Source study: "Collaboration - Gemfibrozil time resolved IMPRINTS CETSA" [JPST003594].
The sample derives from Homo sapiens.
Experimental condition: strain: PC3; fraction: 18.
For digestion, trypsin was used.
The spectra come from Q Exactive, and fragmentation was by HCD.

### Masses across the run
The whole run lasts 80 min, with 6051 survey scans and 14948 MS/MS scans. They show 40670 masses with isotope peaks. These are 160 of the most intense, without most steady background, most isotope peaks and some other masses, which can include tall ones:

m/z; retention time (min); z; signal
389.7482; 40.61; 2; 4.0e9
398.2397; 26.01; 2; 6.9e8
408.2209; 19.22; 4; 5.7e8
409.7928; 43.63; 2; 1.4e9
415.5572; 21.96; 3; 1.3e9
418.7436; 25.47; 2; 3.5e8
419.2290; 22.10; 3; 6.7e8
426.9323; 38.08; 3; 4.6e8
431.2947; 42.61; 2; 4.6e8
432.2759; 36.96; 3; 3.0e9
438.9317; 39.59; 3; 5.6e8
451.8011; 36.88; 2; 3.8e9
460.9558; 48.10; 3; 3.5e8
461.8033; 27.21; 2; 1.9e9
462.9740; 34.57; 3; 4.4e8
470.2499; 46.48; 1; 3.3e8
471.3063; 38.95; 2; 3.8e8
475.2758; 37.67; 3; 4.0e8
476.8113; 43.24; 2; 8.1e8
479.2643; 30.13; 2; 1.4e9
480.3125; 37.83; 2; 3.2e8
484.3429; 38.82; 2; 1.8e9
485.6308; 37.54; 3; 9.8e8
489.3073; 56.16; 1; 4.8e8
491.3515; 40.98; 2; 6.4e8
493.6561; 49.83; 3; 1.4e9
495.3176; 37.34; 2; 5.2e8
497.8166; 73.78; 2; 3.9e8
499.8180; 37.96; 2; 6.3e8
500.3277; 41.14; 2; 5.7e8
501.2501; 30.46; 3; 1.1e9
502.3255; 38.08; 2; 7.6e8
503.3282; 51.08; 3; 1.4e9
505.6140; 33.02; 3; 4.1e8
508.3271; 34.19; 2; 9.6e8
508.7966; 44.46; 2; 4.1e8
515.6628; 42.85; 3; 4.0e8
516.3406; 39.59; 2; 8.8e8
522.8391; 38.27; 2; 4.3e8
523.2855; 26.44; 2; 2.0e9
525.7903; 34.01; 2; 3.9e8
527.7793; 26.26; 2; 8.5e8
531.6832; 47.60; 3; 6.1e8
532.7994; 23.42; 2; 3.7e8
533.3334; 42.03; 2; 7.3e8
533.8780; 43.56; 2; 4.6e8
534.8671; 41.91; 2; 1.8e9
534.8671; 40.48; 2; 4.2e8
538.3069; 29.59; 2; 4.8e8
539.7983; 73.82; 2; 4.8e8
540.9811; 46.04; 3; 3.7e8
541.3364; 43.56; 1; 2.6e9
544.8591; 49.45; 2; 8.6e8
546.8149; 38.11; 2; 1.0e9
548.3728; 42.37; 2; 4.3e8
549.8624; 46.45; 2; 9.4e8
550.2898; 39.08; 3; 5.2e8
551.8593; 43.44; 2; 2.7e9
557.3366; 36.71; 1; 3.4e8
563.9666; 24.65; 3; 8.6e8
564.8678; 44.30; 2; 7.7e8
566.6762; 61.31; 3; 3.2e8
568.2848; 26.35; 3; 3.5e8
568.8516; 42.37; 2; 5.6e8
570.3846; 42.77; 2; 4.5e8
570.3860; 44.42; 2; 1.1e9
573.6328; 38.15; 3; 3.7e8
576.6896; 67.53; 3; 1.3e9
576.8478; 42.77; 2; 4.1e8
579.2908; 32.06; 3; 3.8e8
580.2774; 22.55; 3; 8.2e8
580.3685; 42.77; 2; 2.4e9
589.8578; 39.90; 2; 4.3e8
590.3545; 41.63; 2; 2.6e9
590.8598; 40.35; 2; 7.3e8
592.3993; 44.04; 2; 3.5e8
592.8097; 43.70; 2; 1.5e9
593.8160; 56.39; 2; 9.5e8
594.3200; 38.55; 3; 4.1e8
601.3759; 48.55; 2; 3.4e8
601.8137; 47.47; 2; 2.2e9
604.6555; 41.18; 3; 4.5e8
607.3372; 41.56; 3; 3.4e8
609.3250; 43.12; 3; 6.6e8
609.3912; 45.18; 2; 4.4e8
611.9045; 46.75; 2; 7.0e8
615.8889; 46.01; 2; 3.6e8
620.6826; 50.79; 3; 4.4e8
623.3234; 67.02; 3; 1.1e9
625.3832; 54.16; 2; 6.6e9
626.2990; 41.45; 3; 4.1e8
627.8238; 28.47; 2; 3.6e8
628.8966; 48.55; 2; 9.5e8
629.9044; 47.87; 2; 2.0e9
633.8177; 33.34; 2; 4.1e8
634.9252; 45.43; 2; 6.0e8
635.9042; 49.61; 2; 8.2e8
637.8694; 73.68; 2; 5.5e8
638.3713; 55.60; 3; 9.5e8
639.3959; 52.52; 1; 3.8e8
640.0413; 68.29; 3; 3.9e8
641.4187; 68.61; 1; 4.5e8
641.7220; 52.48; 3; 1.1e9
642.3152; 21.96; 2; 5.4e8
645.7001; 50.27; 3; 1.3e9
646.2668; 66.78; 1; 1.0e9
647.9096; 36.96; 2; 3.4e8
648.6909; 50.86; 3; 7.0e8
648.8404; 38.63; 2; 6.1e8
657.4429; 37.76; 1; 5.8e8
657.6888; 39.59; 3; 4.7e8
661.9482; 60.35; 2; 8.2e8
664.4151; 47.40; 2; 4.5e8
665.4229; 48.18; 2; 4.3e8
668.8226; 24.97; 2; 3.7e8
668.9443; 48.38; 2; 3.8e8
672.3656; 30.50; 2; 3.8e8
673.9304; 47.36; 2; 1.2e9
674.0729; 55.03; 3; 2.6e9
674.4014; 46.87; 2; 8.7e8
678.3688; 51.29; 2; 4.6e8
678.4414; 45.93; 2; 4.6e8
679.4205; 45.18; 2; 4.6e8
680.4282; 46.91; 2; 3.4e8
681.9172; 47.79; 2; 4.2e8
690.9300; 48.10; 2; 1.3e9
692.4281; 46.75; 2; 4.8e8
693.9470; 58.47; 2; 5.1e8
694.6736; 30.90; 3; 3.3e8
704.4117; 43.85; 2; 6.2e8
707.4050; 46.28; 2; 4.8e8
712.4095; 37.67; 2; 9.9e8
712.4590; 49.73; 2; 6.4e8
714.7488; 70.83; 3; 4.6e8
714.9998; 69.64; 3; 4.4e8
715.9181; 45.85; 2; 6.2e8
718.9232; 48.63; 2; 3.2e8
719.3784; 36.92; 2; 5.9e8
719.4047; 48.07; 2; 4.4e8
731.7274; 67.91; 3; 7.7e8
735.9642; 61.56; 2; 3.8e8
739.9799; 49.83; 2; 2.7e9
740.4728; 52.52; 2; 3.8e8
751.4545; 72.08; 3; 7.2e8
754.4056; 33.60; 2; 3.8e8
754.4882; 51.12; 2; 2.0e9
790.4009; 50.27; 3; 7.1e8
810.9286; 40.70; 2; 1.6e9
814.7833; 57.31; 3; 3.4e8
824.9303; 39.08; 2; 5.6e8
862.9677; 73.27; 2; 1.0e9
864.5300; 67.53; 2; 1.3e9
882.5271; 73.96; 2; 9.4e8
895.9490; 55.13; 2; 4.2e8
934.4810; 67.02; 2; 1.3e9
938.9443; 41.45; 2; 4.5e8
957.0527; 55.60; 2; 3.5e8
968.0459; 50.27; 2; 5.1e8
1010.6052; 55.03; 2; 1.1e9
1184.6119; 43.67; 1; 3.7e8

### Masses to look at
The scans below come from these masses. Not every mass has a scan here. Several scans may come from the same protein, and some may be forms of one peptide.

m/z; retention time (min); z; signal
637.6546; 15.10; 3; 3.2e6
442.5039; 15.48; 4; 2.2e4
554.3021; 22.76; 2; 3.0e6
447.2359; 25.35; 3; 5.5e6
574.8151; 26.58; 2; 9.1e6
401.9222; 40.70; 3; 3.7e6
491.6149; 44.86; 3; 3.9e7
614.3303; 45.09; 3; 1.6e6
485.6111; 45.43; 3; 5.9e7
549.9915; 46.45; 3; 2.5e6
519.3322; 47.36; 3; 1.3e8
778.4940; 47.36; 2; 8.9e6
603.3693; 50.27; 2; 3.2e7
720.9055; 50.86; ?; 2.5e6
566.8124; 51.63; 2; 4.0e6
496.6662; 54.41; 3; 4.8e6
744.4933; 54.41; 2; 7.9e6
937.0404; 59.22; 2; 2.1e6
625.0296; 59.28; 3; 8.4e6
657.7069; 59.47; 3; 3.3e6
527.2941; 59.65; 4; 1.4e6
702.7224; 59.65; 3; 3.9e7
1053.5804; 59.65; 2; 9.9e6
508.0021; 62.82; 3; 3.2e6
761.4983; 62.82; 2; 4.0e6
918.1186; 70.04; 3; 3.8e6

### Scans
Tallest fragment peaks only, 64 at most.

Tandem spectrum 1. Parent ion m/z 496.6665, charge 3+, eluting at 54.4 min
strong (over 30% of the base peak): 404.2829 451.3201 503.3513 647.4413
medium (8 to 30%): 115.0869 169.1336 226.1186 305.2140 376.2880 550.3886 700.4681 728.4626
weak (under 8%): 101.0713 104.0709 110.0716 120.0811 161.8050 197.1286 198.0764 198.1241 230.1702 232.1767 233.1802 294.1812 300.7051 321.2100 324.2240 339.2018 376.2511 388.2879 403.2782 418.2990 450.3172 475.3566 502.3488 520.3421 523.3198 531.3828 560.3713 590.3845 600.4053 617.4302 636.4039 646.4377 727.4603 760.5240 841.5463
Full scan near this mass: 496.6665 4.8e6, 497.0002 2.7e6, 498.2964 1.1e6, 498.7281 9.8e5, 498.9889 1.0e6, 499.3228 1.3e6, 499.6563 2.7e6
Explained peaks:
503.3513	b2
404.2829	b1
451.3201	y1
647.4413	y3
728.4626	b4
550.3886	y2
169.1336	internal-VP-CO
226.1186	internal-PQ
376.2880	a1
305.2140	whole tag
700.4681	a4
324.2240	y3(2+)
475.3566	a2
197.1286	internal-VP
198.1241	internal-PQ-CO
101.0713	immonium Q
600.4053	b3
841.5463	b5
339.2018	internal-PQI
760.5240	y4
Likeliest peptide: (+304.21)-VVPQIPVK(+304.21)
Confidence: 0.99
Competing matches: none close

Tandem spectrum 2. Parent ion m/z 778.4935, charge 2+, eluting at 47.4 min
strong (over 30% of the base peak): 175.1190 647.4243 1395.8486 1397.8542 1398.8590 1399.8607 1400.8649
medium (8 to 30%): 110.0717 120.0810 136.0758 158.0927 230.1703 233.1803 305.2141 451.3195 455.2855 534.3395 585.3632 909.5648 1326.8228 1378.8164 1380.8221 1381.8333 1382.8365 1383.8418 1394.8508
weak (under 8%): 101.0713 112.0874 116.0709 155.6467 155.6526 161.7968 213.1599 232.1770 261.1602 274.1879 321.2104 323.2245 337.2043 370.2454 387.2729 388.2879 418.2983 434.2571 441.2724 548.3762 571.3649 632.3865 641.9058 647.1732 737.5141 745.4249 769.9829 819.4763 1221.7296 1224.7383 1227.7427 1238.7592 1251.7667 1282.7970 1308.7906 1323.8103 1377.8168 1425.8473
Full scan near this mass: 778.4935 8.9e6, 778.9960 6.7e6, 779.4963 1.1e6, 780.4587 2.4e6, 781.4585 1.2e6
Explained peaks:
647.4243	y5
175.1190	y1
585.3632	b5(2+)
909.5648	b3
305.2141	whole tag
120.0810	immonium F
534.3395	y4
158.0927	y1-NH3
745.4249	y6-NH3
387.2729	y3
769.9829	precursor-NH3(2+)
641.9058	b6(2+)
819.4763	y7
370.2454	y3-NH3
112.0874	immonium R-NH3
1282.7970	b6
737.5141	b1
274.1879	y2
Likeliest peptide: (+304.21)-K(+304.21)GDIFLVR
Confidence: 0.99
Competing matches: none close

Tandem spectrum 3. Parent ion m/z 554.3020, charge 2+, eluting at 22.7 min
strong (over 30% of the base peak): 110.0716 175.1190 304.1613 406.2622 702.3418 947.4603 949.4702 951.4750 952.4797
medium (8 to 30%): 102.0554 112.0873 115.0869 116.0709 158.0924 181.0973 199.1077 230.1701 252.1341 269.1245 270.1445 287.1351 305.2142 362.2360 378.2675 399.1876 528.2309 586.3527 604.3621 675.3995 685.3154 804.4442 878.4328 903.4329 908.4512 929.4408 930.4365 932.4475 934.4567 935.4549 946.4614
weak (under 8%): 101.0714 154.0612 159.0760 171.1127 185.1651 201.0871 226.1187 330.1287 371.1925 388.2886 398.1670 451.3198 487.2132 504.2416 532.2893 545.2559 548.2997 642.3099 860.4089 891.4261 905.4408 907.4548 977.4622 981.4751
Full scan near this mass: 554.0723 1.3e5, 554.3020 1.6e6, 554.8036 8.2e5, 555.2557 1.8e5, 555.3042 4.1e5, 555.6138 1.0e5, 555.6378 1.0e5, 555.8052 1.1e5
Explained peaks:
175.1190	y1
304.1613	y2
406.2622	b1
702.3418	y6
158.0924	y1-NH3
685.3154	y6-NH3
399.1876	internal-PTAE
305.2142	whole tag
675.3995	b4
102.0554	immonium E
604.3621	b3
112.0873	immonium R-NH3
804.4442	b5
287.1351	y2-NH3
252.1341	internal-PTA-H2O
270.1445	internal-PTA
378.2675	a1
528.2309	internal-PTAEE
586.3527	b3-H2O
504.2416	y4
330.1287	internal-AEE
487.2132	y4-NH3
Likeliest peptide: (+304.21)-TPTAEER
Confidence: 0.99
Competing matches: none close

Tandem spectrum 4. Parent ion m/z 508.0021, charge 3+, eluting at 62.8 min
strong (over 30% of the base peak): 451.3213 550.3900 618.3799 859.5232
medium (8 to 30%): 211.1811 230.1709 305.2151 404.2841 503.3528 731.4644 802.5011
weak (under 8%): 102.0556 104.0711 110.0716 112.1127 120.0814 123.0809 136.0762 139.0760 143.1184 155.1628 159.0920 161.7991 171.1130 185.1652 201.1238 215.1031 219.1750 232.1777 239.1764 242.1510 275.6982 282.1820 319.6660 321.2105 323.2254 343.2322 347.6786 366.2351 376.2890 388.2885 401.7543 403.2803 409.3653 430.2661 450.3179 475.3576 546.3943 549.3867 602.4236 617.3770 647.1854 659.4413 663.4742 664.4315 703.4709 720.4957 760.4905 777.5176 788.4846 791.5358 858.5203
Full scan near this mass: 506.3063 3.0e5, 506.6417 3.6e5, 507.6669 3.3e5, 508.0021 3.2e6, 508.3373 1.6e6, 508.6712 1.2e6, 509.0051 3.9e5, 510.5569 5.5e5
Explained peaks:
618.3799	b3
451.3213	y1
550.3900	y2
859.5232	b6
731.4644	b4
404.2841	b1
503.3528	b2
305.2151	whole tag
802.5011	b5
376.2890	a1
143.1184	internal-GL-CO
720.4957	y4
703.4709	y4-NH3
663.4742	y3
171.1130	internal-GL
242.1510	internal-IAG
215.1031	internal-VD
475.3576	a2
275.6982	y2(2+)
791.5358	y5
Likeliest peptide: (+304.21)-VVDIAGLVK(+304.21)
Confidence: 0.99
Competing matches: none close

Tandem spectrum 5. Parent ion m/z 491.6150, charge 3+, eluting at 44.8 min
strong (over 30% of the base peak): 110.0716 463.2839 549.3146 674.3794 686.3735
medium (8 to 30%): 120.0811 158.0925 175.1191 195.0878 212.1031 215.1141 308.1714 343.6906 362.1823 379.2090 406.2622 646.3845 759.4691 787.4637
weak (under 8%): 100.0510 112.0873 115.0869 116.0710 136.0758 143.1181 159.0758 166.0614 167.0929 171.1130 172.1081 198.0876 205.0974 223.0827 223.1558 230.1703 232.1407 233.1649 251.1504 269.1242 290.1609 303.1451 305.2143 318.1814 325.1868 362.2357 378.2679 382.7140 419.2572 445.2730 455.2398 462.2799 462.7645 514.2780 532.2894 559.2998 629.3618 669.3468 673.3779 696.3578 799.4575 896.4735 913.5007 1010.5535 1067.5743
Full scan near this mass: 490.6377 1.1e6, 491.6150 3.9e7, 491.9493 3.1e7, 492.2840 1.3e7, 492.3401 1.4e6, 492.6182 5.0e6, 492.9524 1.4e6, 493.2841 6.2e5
Explained peaks:
110.0716	immonium H
549.3146	y5
463.2839	b2
674.3794	b4
686.3735	y6
120.0811	immonium F
406.2622	b1
175.1191	y1
343.6906	y6(2+)
362.1823	y3-NH3
195.0878	internal-HG
759.4691	a5
158.0925	y1-NH3
787.4637	b5
646.3845	a4
215.1141	y2-NH3
212.1031	internal-PN
379.2090	y3
308.1714	internal-LHG
1067.5743	y10
799.4575	y7
232.1407	y2
112.0873	immonium R-NH3
669.3468	y6-NH3
305.2143	whole tag
913.5007	y8
1010.5535	y9
445.2730	b2-H2O
251.1504	internal-LH
532.2894	y5-NH3
143.1181	internal-GL-CO
205.0974	internal-FG
269.1242	internal-GPN
455.2398	internal-HGLF
378.2679	a1
318.1814	internal-GLF
167.0929	internal-HG-CO
171.1130	internal-GL
223.1558	internal-LH-CO
896.4735	y8-NH3
462.7645	b6(2+)
325.1868	internal-PNL
Likeliest peptide: (+304.21)-TGPNLHGLFGR
Confidence: 0.99
Competing matches: none close

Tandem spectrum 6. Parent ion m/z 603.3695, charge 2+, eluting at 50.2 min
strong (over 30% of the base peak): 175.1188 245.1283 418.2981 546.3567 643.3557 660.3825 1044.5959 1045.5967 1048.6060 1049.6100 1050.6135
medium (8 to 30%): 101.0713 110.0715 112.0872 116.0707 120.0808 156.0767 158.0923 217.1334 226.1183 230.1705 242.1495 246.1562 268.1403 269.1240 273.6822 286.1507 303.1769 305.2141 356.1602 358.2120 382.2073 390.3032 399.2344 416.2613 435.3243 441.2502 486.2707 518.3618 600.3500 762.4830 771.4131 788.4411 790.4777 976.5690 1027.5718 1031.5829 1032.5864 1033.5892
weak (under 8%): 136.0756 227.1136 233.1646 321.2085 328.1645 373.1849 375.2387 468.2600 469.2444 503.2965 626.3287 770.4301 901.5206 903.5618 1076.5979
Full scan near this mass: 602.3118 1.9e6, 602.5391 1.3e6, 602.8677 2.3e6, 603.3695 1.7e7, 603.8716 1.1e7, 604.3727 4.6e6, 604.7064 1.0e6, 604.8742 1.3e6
Explained peaks:
546.3567	b2
175.1188	y1
418.2981	b1
643.3557	y5-NH3
660.3825	y5
120.0808	immonium F
286.1507	y2-NH3
358.2120	internal-PFL
486.2707	internal-QPFL
790.4777	b4
101.0713	immonium Q
399.2344	y3-NH3
158.0923	y1-NH3
390.3032	a1
112.0872	immonium R-NH3
305.2141	whole tag
303.1769	y2
762.4830	a4
788.4411	y6
771.4131	y6-NH3
416.2613	y3
518.3618	a2
903.5618	b5
373.1849	internal-QPF
Likeliest peptide: (+304.21)-LQPFLQR
Confidence: 0.98
Competing matches: none close

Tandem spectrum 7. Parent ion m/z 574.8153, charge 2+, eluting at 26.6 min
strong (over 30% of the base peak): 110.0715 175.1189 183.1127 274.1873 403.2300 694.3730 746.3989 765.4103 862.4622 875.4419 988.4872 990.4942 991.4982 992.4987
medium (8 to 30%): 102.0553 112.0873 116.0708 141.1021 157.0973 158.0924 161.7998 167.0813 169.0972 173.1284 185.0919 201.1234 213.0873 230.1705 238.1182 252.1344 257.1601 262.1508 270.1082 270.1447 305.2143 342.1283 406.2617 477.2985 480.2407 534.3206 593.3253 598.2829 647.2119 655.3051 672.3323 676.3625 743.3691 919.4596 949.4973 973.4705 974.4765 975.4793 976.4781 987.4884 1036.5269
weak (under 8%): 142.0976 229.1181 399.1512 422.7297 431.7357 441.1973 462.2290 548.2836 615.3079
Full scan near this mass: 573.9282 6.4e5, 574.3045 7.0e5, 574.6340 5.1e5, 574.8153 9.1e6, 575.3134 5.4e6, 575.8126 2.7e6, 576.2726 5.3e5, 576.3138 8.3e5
Explained peaks:
175.1189	y1
274.1873	y2
403.2300	y3
875.4419	b6
746.3989	b5
534.3206	b3
158.0924	y1-NH3
406.2617	b1
342.1283	internal-PDE
672.3323	y6
102.0553	immonium E
743.3691	y7
477.2985	b2
655.3051	y6-NH3
257.1601	y2-NH3
112.0873	immonium R-NH3
305.2143	whole tag
598.2829	y5-NH3
270.1082	internal-GPD
399.1512	internal-GPDE
615.3079	y5
441.1973	internal-PDEV
Likeliest peptide: (+304.21)-TAGPDEVR
Confidence: 0.99
Competing matches: none close

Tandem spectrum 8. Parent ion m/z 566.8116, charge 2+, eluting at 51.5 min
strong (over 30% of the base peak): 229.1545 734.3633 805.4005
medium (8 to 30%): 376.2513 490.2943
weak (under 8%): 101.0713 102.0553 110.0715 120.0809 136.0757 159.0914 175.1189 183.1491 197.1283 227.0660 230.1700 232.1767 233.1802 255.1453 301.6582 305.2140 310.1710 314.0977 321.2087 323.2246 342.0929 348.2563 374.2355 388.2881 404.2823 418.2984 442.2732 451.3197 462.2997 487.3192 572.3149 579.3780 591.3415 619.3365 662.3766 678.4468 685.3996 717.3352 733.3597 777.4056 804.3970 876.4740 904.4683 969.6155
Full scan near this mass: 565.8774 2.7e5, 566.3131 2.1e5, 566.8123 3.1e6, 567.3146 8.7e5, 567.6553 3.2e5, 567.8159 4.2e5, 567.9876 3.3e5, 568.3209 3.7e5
Explained peaks:
229.1545	y2
734.3633	b4
805.4005	b5
376.2513	b1
490.2943	b2
305.2140	whole tag
619.3365	b3
777.4056	a5
876.4740	a6
904.4683	b6
348.2563	a1
102.0553	immonium E
591.3415	a3
717.3352	b4-NH3
197.1283	internal-VP
462.2997	a2
Likeliest peptide: (+304.21)-ANEDAVPL
Confidence: 0.98
Competing matches: none close

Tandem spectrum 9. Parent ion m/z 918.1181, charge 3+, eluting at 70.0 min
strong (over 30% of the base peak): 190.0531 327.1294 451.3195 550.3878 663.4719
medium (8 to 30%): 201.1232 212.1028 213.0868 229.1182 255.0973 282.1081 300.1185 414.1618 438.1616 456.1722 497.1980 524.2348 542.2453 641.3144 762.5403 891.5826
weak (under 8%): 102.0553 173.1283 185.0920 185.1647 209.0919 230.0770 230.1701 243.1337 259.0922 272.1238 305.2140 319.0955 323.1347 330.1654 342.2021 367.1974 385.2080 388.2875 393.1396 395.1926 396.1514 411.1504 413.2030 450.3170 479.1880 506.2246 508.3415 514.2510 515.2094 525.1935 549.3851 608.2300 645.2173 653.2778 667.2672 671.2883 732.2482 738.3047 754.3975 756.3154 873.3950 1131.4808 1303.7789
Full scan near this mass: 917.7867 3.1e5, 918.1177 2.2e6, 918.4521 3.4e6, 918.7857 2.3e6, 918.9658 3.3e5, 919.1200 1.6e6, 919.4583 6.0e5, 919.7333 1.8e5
Explained peaks:
451.3195	y1
550.3878	y2
663.4719	y3
190.0531	b1
327.1294	internal-PND
282.1081	internal-PDS-H2O
300.1185	internal-PDS
542.2453	internal-PDSLE
762.5403	y4
213.0868	internal-PD
414.1618	internal-PNDS
201.1232	internal-SL
212.1028	internal-PN
891.5826	y5
456.1722	internal-EPND
255.0973	b2-CH4SO
641.3144	internal-PDSLEV
229.1182	internal-VE
319.0955	b2
413.2030	internal-PDSL
305.2140	whole tag
259.0922	internal-EE
645.2173	b5
243.1337	internal-LE
102.0553	immonium E
330.1654	internal-SLE
173.1283	internal-SL-CO
230.0770	internal-ND
515.2094	internal-PNDST
1303.7789	y9
732.2482	b6
185.0920	internal-PD-CO
342.2021	internal-LEV
Likeliest peptide: (+42.01)-M(+15.99)EPNDSTSTAVEEPDSLEVLVK(+304.21)
Confidence: 0.90
Competing matches: none close

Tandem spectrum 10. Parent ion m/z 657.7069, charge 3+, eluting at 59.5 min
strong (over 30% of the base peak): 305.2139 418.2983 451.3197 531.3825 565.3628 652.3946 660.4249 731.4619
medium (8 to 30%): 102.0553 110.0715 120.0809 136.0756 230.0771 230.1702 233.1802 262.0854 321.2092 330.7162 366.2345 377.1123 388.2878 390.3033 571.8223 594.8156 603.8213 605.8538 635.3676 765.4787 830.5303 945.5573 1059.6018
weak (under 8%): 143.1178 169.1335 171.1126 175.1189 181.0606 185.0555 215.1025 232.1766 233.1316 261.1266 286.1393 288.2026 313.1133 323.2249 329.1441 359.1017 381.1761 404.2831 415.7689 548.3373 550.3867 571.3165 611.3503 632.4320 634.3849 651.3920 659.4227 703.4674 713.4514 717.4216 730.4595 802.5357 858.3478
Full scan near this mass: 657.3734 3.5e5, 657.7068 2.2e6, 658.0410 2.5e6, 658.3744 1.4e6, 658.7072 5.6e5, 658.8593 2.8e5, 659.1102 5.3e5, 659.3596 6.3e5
Explained peaks:
731.4619	b4
660.4249	b3
652.3946	y3
451.3197	y1
418.2983	b1
531.3825	b2
565.3628	y2
305.2139	whole tag
945.5573	b6
830.5303	b5
765.4787	y4
390.3033	a1
230.0771	internal-DN
377.1123	internal-DNM(+15.99)
1059.6018	b7
102.0553	immonium E
262.0854	internal-NM(+15.99)
635.3676	y3-NH3
233.1316	internal-M(+15.99)L-CO
713.4514	b4-H2O
703.4674	a4
548.3373	y2-NH3
632.4320	a3
143.1178	internal-AV-CO
215.1025	internal-VD
286.1393	internal-AVD
171.1126	internal-AV
329.1441	internal-VDN
634.3849	y3-H2O
261.1266	internal-M(+15.99)L
802.5357	a5
Likeliest peptide: (+304.21)-LIEAVDNM(+15.99)LSNK(+304.21)
Confidence: 0.99
Competing matches: none close

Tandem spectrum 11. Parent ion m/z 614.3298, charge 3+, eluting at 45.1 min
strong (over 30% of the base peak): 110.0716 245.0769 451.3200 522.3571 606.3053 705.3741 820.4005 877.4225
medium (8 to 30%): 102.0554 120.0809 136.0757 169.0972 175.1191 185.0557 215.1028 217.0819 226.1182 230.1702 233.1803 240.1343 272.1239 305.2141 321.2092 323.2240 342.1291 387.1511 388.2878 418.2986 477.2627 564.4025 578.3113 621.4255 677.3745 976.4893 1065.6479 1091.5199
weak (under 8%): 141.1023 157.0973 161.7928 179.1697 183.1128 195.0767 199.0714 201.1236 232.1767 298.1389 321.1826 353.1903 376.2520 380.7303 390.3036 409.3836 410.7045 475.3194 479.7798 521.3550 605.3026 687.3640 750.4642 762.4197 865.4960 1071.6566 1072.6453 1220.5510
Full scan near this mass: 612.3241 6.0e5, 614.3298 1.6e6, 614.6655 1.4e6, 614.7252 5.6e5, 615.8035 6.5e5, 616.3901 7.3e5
Explained peaks:
522.3571	y2
451.3200	y1
606.3053	b3
877.4225	b6
705.3741	b4
820.4005	b5
245.0769	internal-DE
305.2141	whole tag
477.2627	b2
272.1239	internal-VDG
621.4255	y3
102.0554	immonium E
217.0819	internal-DE-CO
215.1028	internal-VD
1091.5199	b8
578.3113	a3
976.4893	b7
677.3745	a4
387.1511	internal-DGVD
157.0973	internal-GV
687.3640	b4-H2O
865.4960	y5
1220.5510	b9
750.4642	y4
Likeliest peptide: (+304.21)-GDEVDGVDEVAK(+304.21)
Confidence: 0.99
Competing matches: none close

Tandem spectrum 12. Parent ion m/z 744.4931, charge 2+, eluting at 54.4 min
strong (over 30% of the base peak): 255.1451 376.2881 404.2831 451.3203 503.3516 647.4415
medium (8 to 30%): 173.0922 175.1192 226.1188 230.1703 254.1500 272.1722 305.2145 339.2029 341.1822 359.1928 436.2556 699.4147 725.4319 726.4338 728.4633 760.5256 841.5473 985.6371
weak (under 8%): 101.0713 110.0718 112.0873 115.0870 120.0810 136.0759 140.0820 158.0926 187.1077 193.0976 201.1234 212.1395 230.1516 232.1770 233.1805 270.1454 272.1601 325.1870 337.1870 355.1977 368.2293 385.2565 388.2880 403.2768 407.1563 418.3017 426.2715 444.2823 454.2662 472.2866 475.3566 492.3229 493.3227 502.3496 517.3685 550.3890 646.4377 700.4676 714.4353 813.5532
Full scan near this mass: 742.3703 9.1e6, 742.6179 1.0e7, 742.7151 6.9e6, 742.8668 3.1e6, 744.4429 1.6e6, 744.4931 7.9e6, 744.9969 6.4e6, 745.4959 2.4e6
Same neutral mass as scan 1, at another charge and at about the same time. Recurring here: that scan's b1, b2, b4, b5, y1, y2, y3 and y4.
Explained peaks:
404.2831	b1
647.4415	y3
503.3516	b2
451.3203	y1
376.2881	a1
226.1188	internal-PQ
305.2145	whole tag
728.4633	b4
985.6371	y6
339.2029	internal-PQI
760.5256	y4
841.5473	b5
436.2556	internal-PQIP
475.3566	a2
813.5532	a5
101.0713	immonium Q
700.4676	a4
550.3890	y2
325.1870	internal-VPQ
493.3227	y6(2+)
Likeliest peptide: (+304.21)-VVPQIPVK(+304.21)
Confidence: 0.99
Competing matches: none close

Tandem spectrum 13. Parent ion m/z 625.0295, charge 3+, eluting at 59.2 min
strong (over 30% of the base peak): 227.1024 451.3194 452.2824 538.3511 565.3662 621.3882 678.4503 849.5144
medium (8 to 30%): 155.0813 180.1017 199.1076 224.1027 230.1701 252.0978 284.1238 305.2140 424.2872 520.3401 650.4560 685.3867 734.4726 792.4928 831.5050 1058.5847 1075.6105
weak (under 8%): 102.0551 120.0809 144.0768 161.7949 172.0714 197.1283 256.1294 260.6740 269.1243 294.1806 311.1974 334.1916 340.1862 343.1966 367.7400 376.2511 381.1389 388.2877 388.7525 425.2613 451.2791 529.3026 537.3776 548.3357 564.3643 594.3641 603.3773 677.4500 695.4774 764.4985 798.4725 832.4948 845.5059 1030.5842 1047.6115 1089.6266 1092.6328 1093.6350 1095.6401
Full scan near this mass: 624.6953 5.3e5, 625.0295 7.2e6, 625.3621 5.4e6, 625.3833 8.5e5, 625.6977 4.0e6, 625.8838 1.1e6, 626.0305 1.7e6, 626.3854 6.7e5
Explained peaks:
565.3662	b2
538.3511	y2
452.2824	b1
678.4503	b3
621.3882	y3-CH4SO
451.3194	y1
849.5144	b5
227.1024	internal-PE
792.4928	b4
685.3867	y3
155.0813	internal-GP
305.2140	whole tag
284.1238	internal-GPE
199.1076	internal-PE-CO
424.2872	a1
734.4726	y4-CH4SO
831.5050	b5-H2O
1058.5847	b7-NH3
1075.6105	b7
650.4560	a3
520.3401	y2-H2O
260.6740	y2-H2O(2+)
340.1862	internal-PEI
832.4948	b5-NH3
172.0714	internal-NG
798.4725	y4
102.0551	immonium E
120.0809	immonium F
1047.6115	a7
343.1966	y3(2+)
269.1243	internal-NGP
334.1916	y3-H2O(2+)
144.0768	internal-NG-CO
311.1974	y3-CH4SO(2+)
764.4985	a4
Likeliest peptide: (+304.21)-FLINGPEIM(+15.99)SK(+304.21)
Confidence: 0.99
Competing matches: none close

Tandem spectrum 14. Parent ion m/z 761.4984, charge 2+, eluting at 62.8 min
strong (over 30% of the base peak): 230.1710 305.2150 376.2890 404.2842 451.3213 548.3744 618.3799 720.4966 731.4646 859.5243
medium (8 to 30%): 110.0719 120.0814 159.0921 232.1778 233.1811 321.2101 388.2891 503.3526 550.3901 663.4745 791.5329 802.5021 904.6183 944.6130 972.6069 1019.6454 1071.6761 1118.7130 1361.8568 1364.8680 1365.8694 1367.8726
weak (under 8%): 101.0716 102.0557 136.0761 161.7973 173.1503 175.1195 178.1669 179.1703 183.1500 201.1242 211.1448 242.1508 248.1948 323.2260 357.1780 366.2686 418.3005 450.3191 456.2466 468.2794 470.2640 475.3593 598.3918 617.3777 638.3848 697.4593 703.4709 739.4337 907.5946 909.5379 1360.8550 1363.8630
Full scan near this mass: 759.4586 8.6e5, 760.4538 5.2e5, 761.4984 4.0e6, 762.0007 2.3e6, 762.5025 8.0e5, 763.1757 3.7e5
The same neutral mass as scan 4, in a different charge state and at about the same time. The peaks in common include scan 4's b4, b5, b6, y1, y2, y3, y4 and y5.
Explained peaks:
618.3799	b3
451.3213	y1
404.2842	b1
305.2150	whole tag
376.2890	a1
731.4646	b4
859.5243	b6
720.4966	y4
550.3901	y2
791.5329	y5
972.6069	b7
802.5021	b5
503.3526	b2
1071.6761	b8
904.6183	y6
1118.7130	y8
1019.6454	y7
663.4745	y3
944.6130	a7
703.4709	y4-NH3
242.1508	internal-IAG
475.3593	a2
357.1780	internal-DIAG
Likeliest peptide: (+304.21)-VVDIAGLVK(+304.21)
Confidence: 0.99
Competing matches: none close

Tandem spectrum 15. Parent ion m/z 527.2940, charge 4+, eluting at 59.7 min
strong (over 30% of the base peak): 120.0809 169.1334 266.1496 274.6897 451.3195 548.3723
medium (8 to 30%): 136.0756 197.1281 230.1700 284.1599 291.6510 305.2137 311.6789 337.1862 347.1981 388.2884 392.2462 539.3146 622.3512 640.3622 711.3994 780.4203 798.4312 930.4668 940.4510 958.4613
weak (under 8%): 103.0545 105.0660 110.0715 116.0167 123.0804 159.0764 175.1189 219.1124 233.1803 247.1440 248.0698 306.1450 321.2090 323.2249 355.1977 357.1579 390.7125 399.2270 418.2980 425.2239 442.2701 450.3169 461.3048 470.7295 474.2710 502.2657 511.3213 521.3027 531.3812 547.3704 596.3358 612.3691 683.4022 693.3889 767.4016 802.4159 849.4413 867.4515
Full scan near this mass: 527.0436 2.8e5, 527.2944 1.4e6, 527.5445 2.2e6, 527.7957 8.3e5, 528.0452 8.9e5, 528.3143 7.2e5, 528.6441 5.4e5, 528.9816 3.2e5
Explained peaks:
548.3723	y2
120.0809	immonium F
451.3195	y1
274.6897	y2(2+)
169.1334	internal-PV-CO
266.1496	internal-PVS-H2O
539.3146	b2
392.2462	b1
958.4613	b6
640.3622	b3
711.3994	b4
622.3512	b3-H2O
780.4203	b5-H2O
305.2137	whole tag
798.4312	b5
940.4510	b6-H2O
197.1281	internal-PV
284.1599	internal-PVS
930.4668	a6
355.1977	internal-PVSA
357.1579	internal-C(+57.02)PV
219.1124	internal-AF
693.3889	b4-H2O
511.3213	a2
502.2657	internal-PVSAF
159.0764	internal-AS
521.3027	b2-H2O
306.1450	internal-SAF
683.4022	a4
612.3691	a3
247.1440	internal-FV
849.4413	y13-NH3(2+)
248.0698	internal-SC(+57.02)
Likeliest peptide: (+304.21)-SFTASC(+57.02)PVSAFVPK(+304.21)
Confidence: 0.99
Competing matches: none close

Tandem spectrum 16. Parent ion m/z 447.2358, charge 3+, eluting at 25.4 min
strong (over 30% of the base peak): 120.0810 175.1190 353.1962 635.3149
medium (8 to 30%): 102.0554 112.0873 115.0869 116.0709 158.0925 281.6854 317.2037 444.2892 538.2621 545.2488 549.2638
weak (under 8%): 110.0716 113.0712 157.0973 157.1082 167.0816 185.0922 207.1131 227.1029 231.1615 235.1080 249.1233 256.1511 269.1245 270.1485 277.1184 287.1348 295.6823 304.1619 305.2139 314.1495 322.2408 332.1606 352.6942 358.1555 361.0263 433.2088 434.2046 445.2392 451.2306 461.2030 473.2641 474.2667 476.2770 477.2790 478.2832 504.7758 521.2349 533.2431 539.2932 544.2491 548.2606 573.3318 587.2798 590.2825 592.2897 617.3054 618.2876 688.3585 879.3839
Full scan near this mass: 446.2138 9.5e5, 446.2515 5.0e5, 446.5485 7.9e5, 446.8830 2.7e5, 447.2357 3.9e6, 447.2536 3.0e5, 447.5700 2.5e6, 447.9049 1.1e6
Explained peaks:
635.3149	y5
353.1962	b3(2+)
175.1190	y1
120.0810	immonium F
112.0873	immonium R-NH3
158.0925	y1-NH3
102.0554	immonium E
538.2621	y4
618.2876	y5-NH3
185.0922	internal-PS
277.1184	internal-FE
617.3054	y5-H2O
287.1348	y2-NH3
451.2306	y3
231.1615	b1(2+)
167.0816	internal-PS-H2O
314.1495	internal-PSF-H2O
434.2046	y3-NH3
304.1619	y2
688.3585	b3-NH3
249.1233	internal-FE-CO
573.3318	b2-NH3
207.1131	internal-SF-CO
461.2030	internal-PSFE
295.6823	b2(2+)
157.0973	internal-PS-CO
235.1080	internal-SF
879.3839	y7
332.1606	internal-PSF
305.2139	whole tag
445.2392	b5(2+)
521.2349	y4-NH3
157.1082	y1-H2O
Likeliest peptide: (+304.21)-REDPSFER
Confidence: 0.99
Competing matches: none close

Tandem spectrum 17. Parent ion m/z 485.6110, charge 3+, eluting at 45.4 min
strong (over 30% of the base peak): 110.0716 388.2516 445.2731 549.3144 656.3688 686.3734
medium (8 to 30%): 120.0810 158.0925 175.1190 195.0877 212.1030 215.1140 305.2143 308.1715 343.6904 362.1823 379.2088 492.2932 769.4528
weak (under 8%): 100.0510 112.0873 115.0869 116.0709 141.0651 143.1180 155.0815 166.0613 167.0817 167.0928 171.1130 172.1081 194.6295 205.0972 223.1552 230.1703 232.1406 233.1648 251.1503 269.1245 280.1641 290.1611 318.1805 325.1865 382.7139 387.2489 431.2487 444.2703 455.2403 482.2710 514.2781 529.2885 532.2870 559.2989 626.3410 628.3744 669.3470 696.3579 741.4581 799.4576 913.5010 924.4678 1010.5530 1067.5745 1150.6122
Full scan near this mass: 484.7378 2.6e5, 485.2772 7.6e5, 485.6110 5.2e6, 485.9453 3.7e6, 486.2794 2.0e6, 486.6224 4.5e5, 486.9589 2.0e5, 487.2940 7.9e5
Against scan 5, this peptide measures about 18.01 Da lighter. Shared peaks include that scan's y3, y5, y6, y6(2+), y7, y8, y9 and y10. Shifted by that mass: that scan's b1 to 388.2516, b2 to 445.2731, b4 to 656.3688, b5 to 769.4528.
Explained peaks:
110.0716	immonium H
549.3144	y5
445.2731	b2
388.2516	b1
656.3688	b4
686.3734	y6
120.0810	immonium F
175.1190	y1
195.0877	internal-HG
212.1030	internal-PN
362.1823	y3-NH3
343.6904	y6(2+)
158.0925	y1-NH3
305.2143	whole tag
215.1140	y2-NH3
492.2932	y4
379.2088	y3
308.1715	internal-LHG
769.4528	b5
1067.5745	y10
741.4581	a5
628.3744	a4
799.4576	y7
232.1406	y2
112.0873	immonium R-NH3
1010.5530	y9
669.3470	y6-NH3
269.1245	internal-GPN
532.2870	y5-NH3
913.5010	y8
143.1180	internal-GL-CO
171.1130	internal-GL
155.0815	internal-GP
482.2710	b7(2+)
251.1503	internal-LH
205.0972	internal-FG
455.2403	internal-HGLF
167.0928	internal-HG-CO
223.1552	internal-LH-CO
325.1865	internal-PNL
318.1805	internal-GLF
Likeliest peptide: (+304.21)-T(-18.01)GPNLHGLFGR
Confidence: 0.90
Competing matches: none close

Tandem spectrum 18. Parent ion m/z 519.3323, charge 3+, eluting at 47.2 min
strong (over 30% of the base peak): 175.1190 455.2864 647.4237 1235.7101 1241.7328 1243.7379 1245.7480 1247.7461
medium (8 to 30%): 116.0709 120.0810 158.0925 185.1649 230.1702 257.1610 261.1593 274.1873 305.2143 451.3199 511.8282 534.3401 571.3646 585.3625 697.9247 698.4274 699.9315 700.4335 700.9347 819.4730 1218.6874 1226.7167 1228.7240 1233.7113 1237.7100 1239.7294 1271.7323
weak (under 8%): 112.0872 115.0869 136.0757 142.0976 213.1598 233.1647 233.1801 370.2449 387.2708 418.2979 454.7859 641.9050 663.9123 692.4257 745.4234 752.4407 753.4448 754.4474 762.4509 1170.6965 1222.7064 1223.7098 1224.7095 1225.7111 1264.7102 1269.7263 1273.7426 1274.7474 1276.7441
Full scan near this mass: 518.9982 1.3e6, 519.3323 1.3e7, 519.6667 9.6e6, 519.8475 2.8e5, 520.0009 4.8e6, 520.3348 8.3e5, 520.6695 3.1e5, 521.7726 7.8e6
The same neutral mass as scan 2, in a different charge state and at about the same time. Recurring here: that scan's b5(2+), b6(2+), y1, y2, y3, y4, y5 and y7.
Explained peaks:
647.4237	y5
175.1190	y1
455.2864	b3(2+)
120.0810	immonium F
585.3625	b5(2+)
511.8282	b4(2+)
819.4730	y7
158.0925	y1-NH3
261.1593	internal-IF
257.1610	y2-NH3
534.3401	y4
185.1649	internal-LV-CO
274.1873	y2
305.2143	whole tag
233.1647	internal-IF-CO
112.0872	immonium R-NH3
213.1598	internal-LV
370.2449	y3-NH3
387.2708	y3
641.9050	b6(2+)
762.4509	y6
745.4234	y6-NH3
Likeliest peptide: (+304.21)-K(+304.21)GDIFLVR
Confidence: 0.99
Competing matches: none close

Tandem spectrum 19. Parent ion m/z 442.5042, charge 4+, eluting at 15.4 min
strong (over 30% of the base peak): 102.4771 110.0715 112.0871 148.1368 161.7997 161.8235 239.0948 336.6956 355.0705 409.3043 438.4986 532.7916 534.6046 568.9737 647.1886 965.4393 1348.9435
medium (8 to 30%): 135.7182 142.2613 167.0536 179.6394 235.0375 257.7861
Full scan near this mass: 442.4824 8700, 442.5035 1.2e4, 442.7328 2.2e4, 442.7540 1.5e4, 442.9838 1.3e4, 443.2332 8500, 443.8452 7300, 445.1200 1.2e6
Explained peaks: -
Likeliest peptide: no confident match

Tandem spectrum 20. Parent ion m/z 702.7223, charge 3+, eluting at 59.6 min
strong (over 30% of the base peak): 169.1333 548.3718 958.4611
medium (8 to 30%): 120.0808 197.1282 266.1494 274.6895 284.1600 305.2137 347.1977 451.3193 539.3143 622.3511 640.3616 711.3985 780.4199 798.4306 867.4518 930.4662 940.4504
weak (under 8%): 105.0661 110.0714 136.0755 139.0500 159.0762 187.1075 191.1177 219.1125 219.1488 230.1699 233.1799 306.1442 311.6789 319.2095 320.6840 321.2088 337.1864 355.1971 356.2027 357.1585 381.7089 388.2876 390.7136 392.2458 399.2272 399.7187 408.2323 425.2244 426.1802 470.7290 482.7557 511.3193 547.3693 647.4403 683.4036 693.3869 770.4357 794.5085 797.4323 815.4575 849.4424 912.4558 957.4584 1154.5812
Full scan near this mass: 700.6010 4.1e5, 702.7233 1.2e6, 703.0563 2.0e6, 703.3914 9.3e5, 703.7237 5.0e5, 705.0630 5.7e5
Same neutral mass as scan 15, at another charge and at about the same time. Recurring here: that scan's b2, b3, b4, b5, b6, y1, y2 and y2(2+).
Explained peaks:
548.3718	y2
958.4611	b6
169.1333	internal-PV-CO
266.1494	internal-PVS-H2O
451.3193	y1
711.3985	b4
798.4306	b5
120.0808	immonium F
640.3616	b3
780.4199	b5-H2O
930.4662	a6
940.4504	b6-H2O
197.1282	internal-PV
539.3143	b2
284.1600	internal-PVS
274.6895	y2(2+)
305.2137	whole tag
622.3511	b3-H2O
392.2458	b1
647.4403	y3
306.1442	internal-SAF
357.1585	internal-C(+57.02)PV
355.1971	internal-PVSA
849.4424	y13-NH3(2+)
693.3869	b4-H2O
159.0762	internal-AS
683.4036	a4
794.5085	y4
219.1125	internal-AF
770.4357	a5
511.3193	a2
191.1177	internal-AF-CO
187.1075	internal-VS
1154.5812	b8
Likeliest peptide: (+304.21)-SFTASC(+57.02)PVSAFVPK(+304.21)
Confidence: 0.99
Competing matches: none close

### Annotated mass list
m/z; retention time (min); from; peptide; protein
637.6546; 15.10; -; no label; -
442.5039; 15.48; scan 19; no label; -
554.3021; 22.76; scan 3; (+304.21)-TPTAEER; FTO
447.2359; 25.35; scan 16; (+304.21)-REDPSFER; SLTM
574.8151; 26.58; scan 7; (+304.21)-TAGPDEVR; OLA1
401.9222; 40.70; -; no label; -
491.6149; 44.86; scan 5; (+304.21)-TGPNLHGLFGR; CYCS
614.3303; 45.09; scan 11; (+304.21)-GDEVDGVDEVAK(+304.21); PARP1
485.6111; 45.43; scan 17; (+304.21)-T(-18.01)GPNLHGLFGR; CYCS
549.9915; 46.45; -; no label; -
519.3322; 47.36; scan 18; (+304.21)-K(+304.21)GDIFLVR; VCP
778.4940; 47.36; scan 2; (+304.21)-K(+304.21)GDIFLVR; VCP
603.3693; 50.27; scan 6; (+304.21)-LQPFLQR; BAG6
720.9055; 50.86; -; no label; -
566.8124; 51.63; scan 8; (+304.21)-ANEDAVPL; FTO
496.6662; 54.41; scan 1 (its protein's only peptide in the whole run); (+304.21)-VVPQIPVK(+304.21); AMDHD2 (rests on one peptide)
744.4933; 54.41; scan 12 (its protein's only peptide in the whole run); (+304.21)-VVPQIPVK(+304.21); AMDHD2 (rests on one peptide)
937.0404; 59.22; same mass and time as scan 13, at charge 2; (+304.21)-FLINGPEIM(+15.99)SK(+304.21); VCP
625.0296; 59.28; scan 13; (+304.21)-FLINGPEIM(+15.99)SK(+304.21); VCP
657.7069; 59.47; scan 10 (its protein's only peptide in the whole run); (+304.21)-LIEAVDNM(+15.99)LSNK(+304.21); EHD4 (rests on one peptide)
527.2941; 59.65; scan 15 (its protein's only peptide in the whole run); (+304.21)-SFTASC(+57.02)PVSAFVPK(+304.21); FAHD1 (rests on one peptide)
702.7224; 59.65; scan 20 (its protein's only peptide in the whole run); (+304.21)-SFTASC(+57.02)PVSAFVPK(+304.21); FAHD1 (rests on one peptide)
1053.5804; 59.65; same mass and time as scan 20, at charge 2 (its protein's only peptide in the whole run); (+304.21)-SFTASC(+57.02)PVSAFVPK(+304.21); FAHD1 (rests on one peptide)
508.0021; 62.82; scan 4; (+304.21)-VVDIAGLVK(+304.21); OLA1
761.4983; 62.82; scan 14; (+304.21)-VVDIAGLVK(+304.21); OLA1
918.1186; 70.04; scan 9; (+42.01)-M(+15.99)EPNDSTSTAVEEPDSLEVLVK(+304.21); BAG6

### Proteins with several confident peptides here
- Scans 2, 13 and 18: 2 peptides of Transitional endoplasmic reticulum ATPase (VCP, P55072). These scans cover residues 148-155 and 267-277 of its 806 residues.
- Scans 3 and 8: 2 peptides of Alpha-ketoglutarate-dependent dioxygenase FTO (FTO, Q9C0B1). These scans cover residues 4-10 and 163-170 of its 505 residues.
- Scans 4, 7 and 14: 2 peptides of Obg-like ATPase 1 (OLA1, Q9NTK5). These scans cover residues 90-98 and 310-317 of its 396 residues.
- Scans 6 and 9: 2 peptides of Large proline-rich protein BAG6 (BAG6, P46379). These scans cover residues 1-22 and 290-296 of its 1132 residues.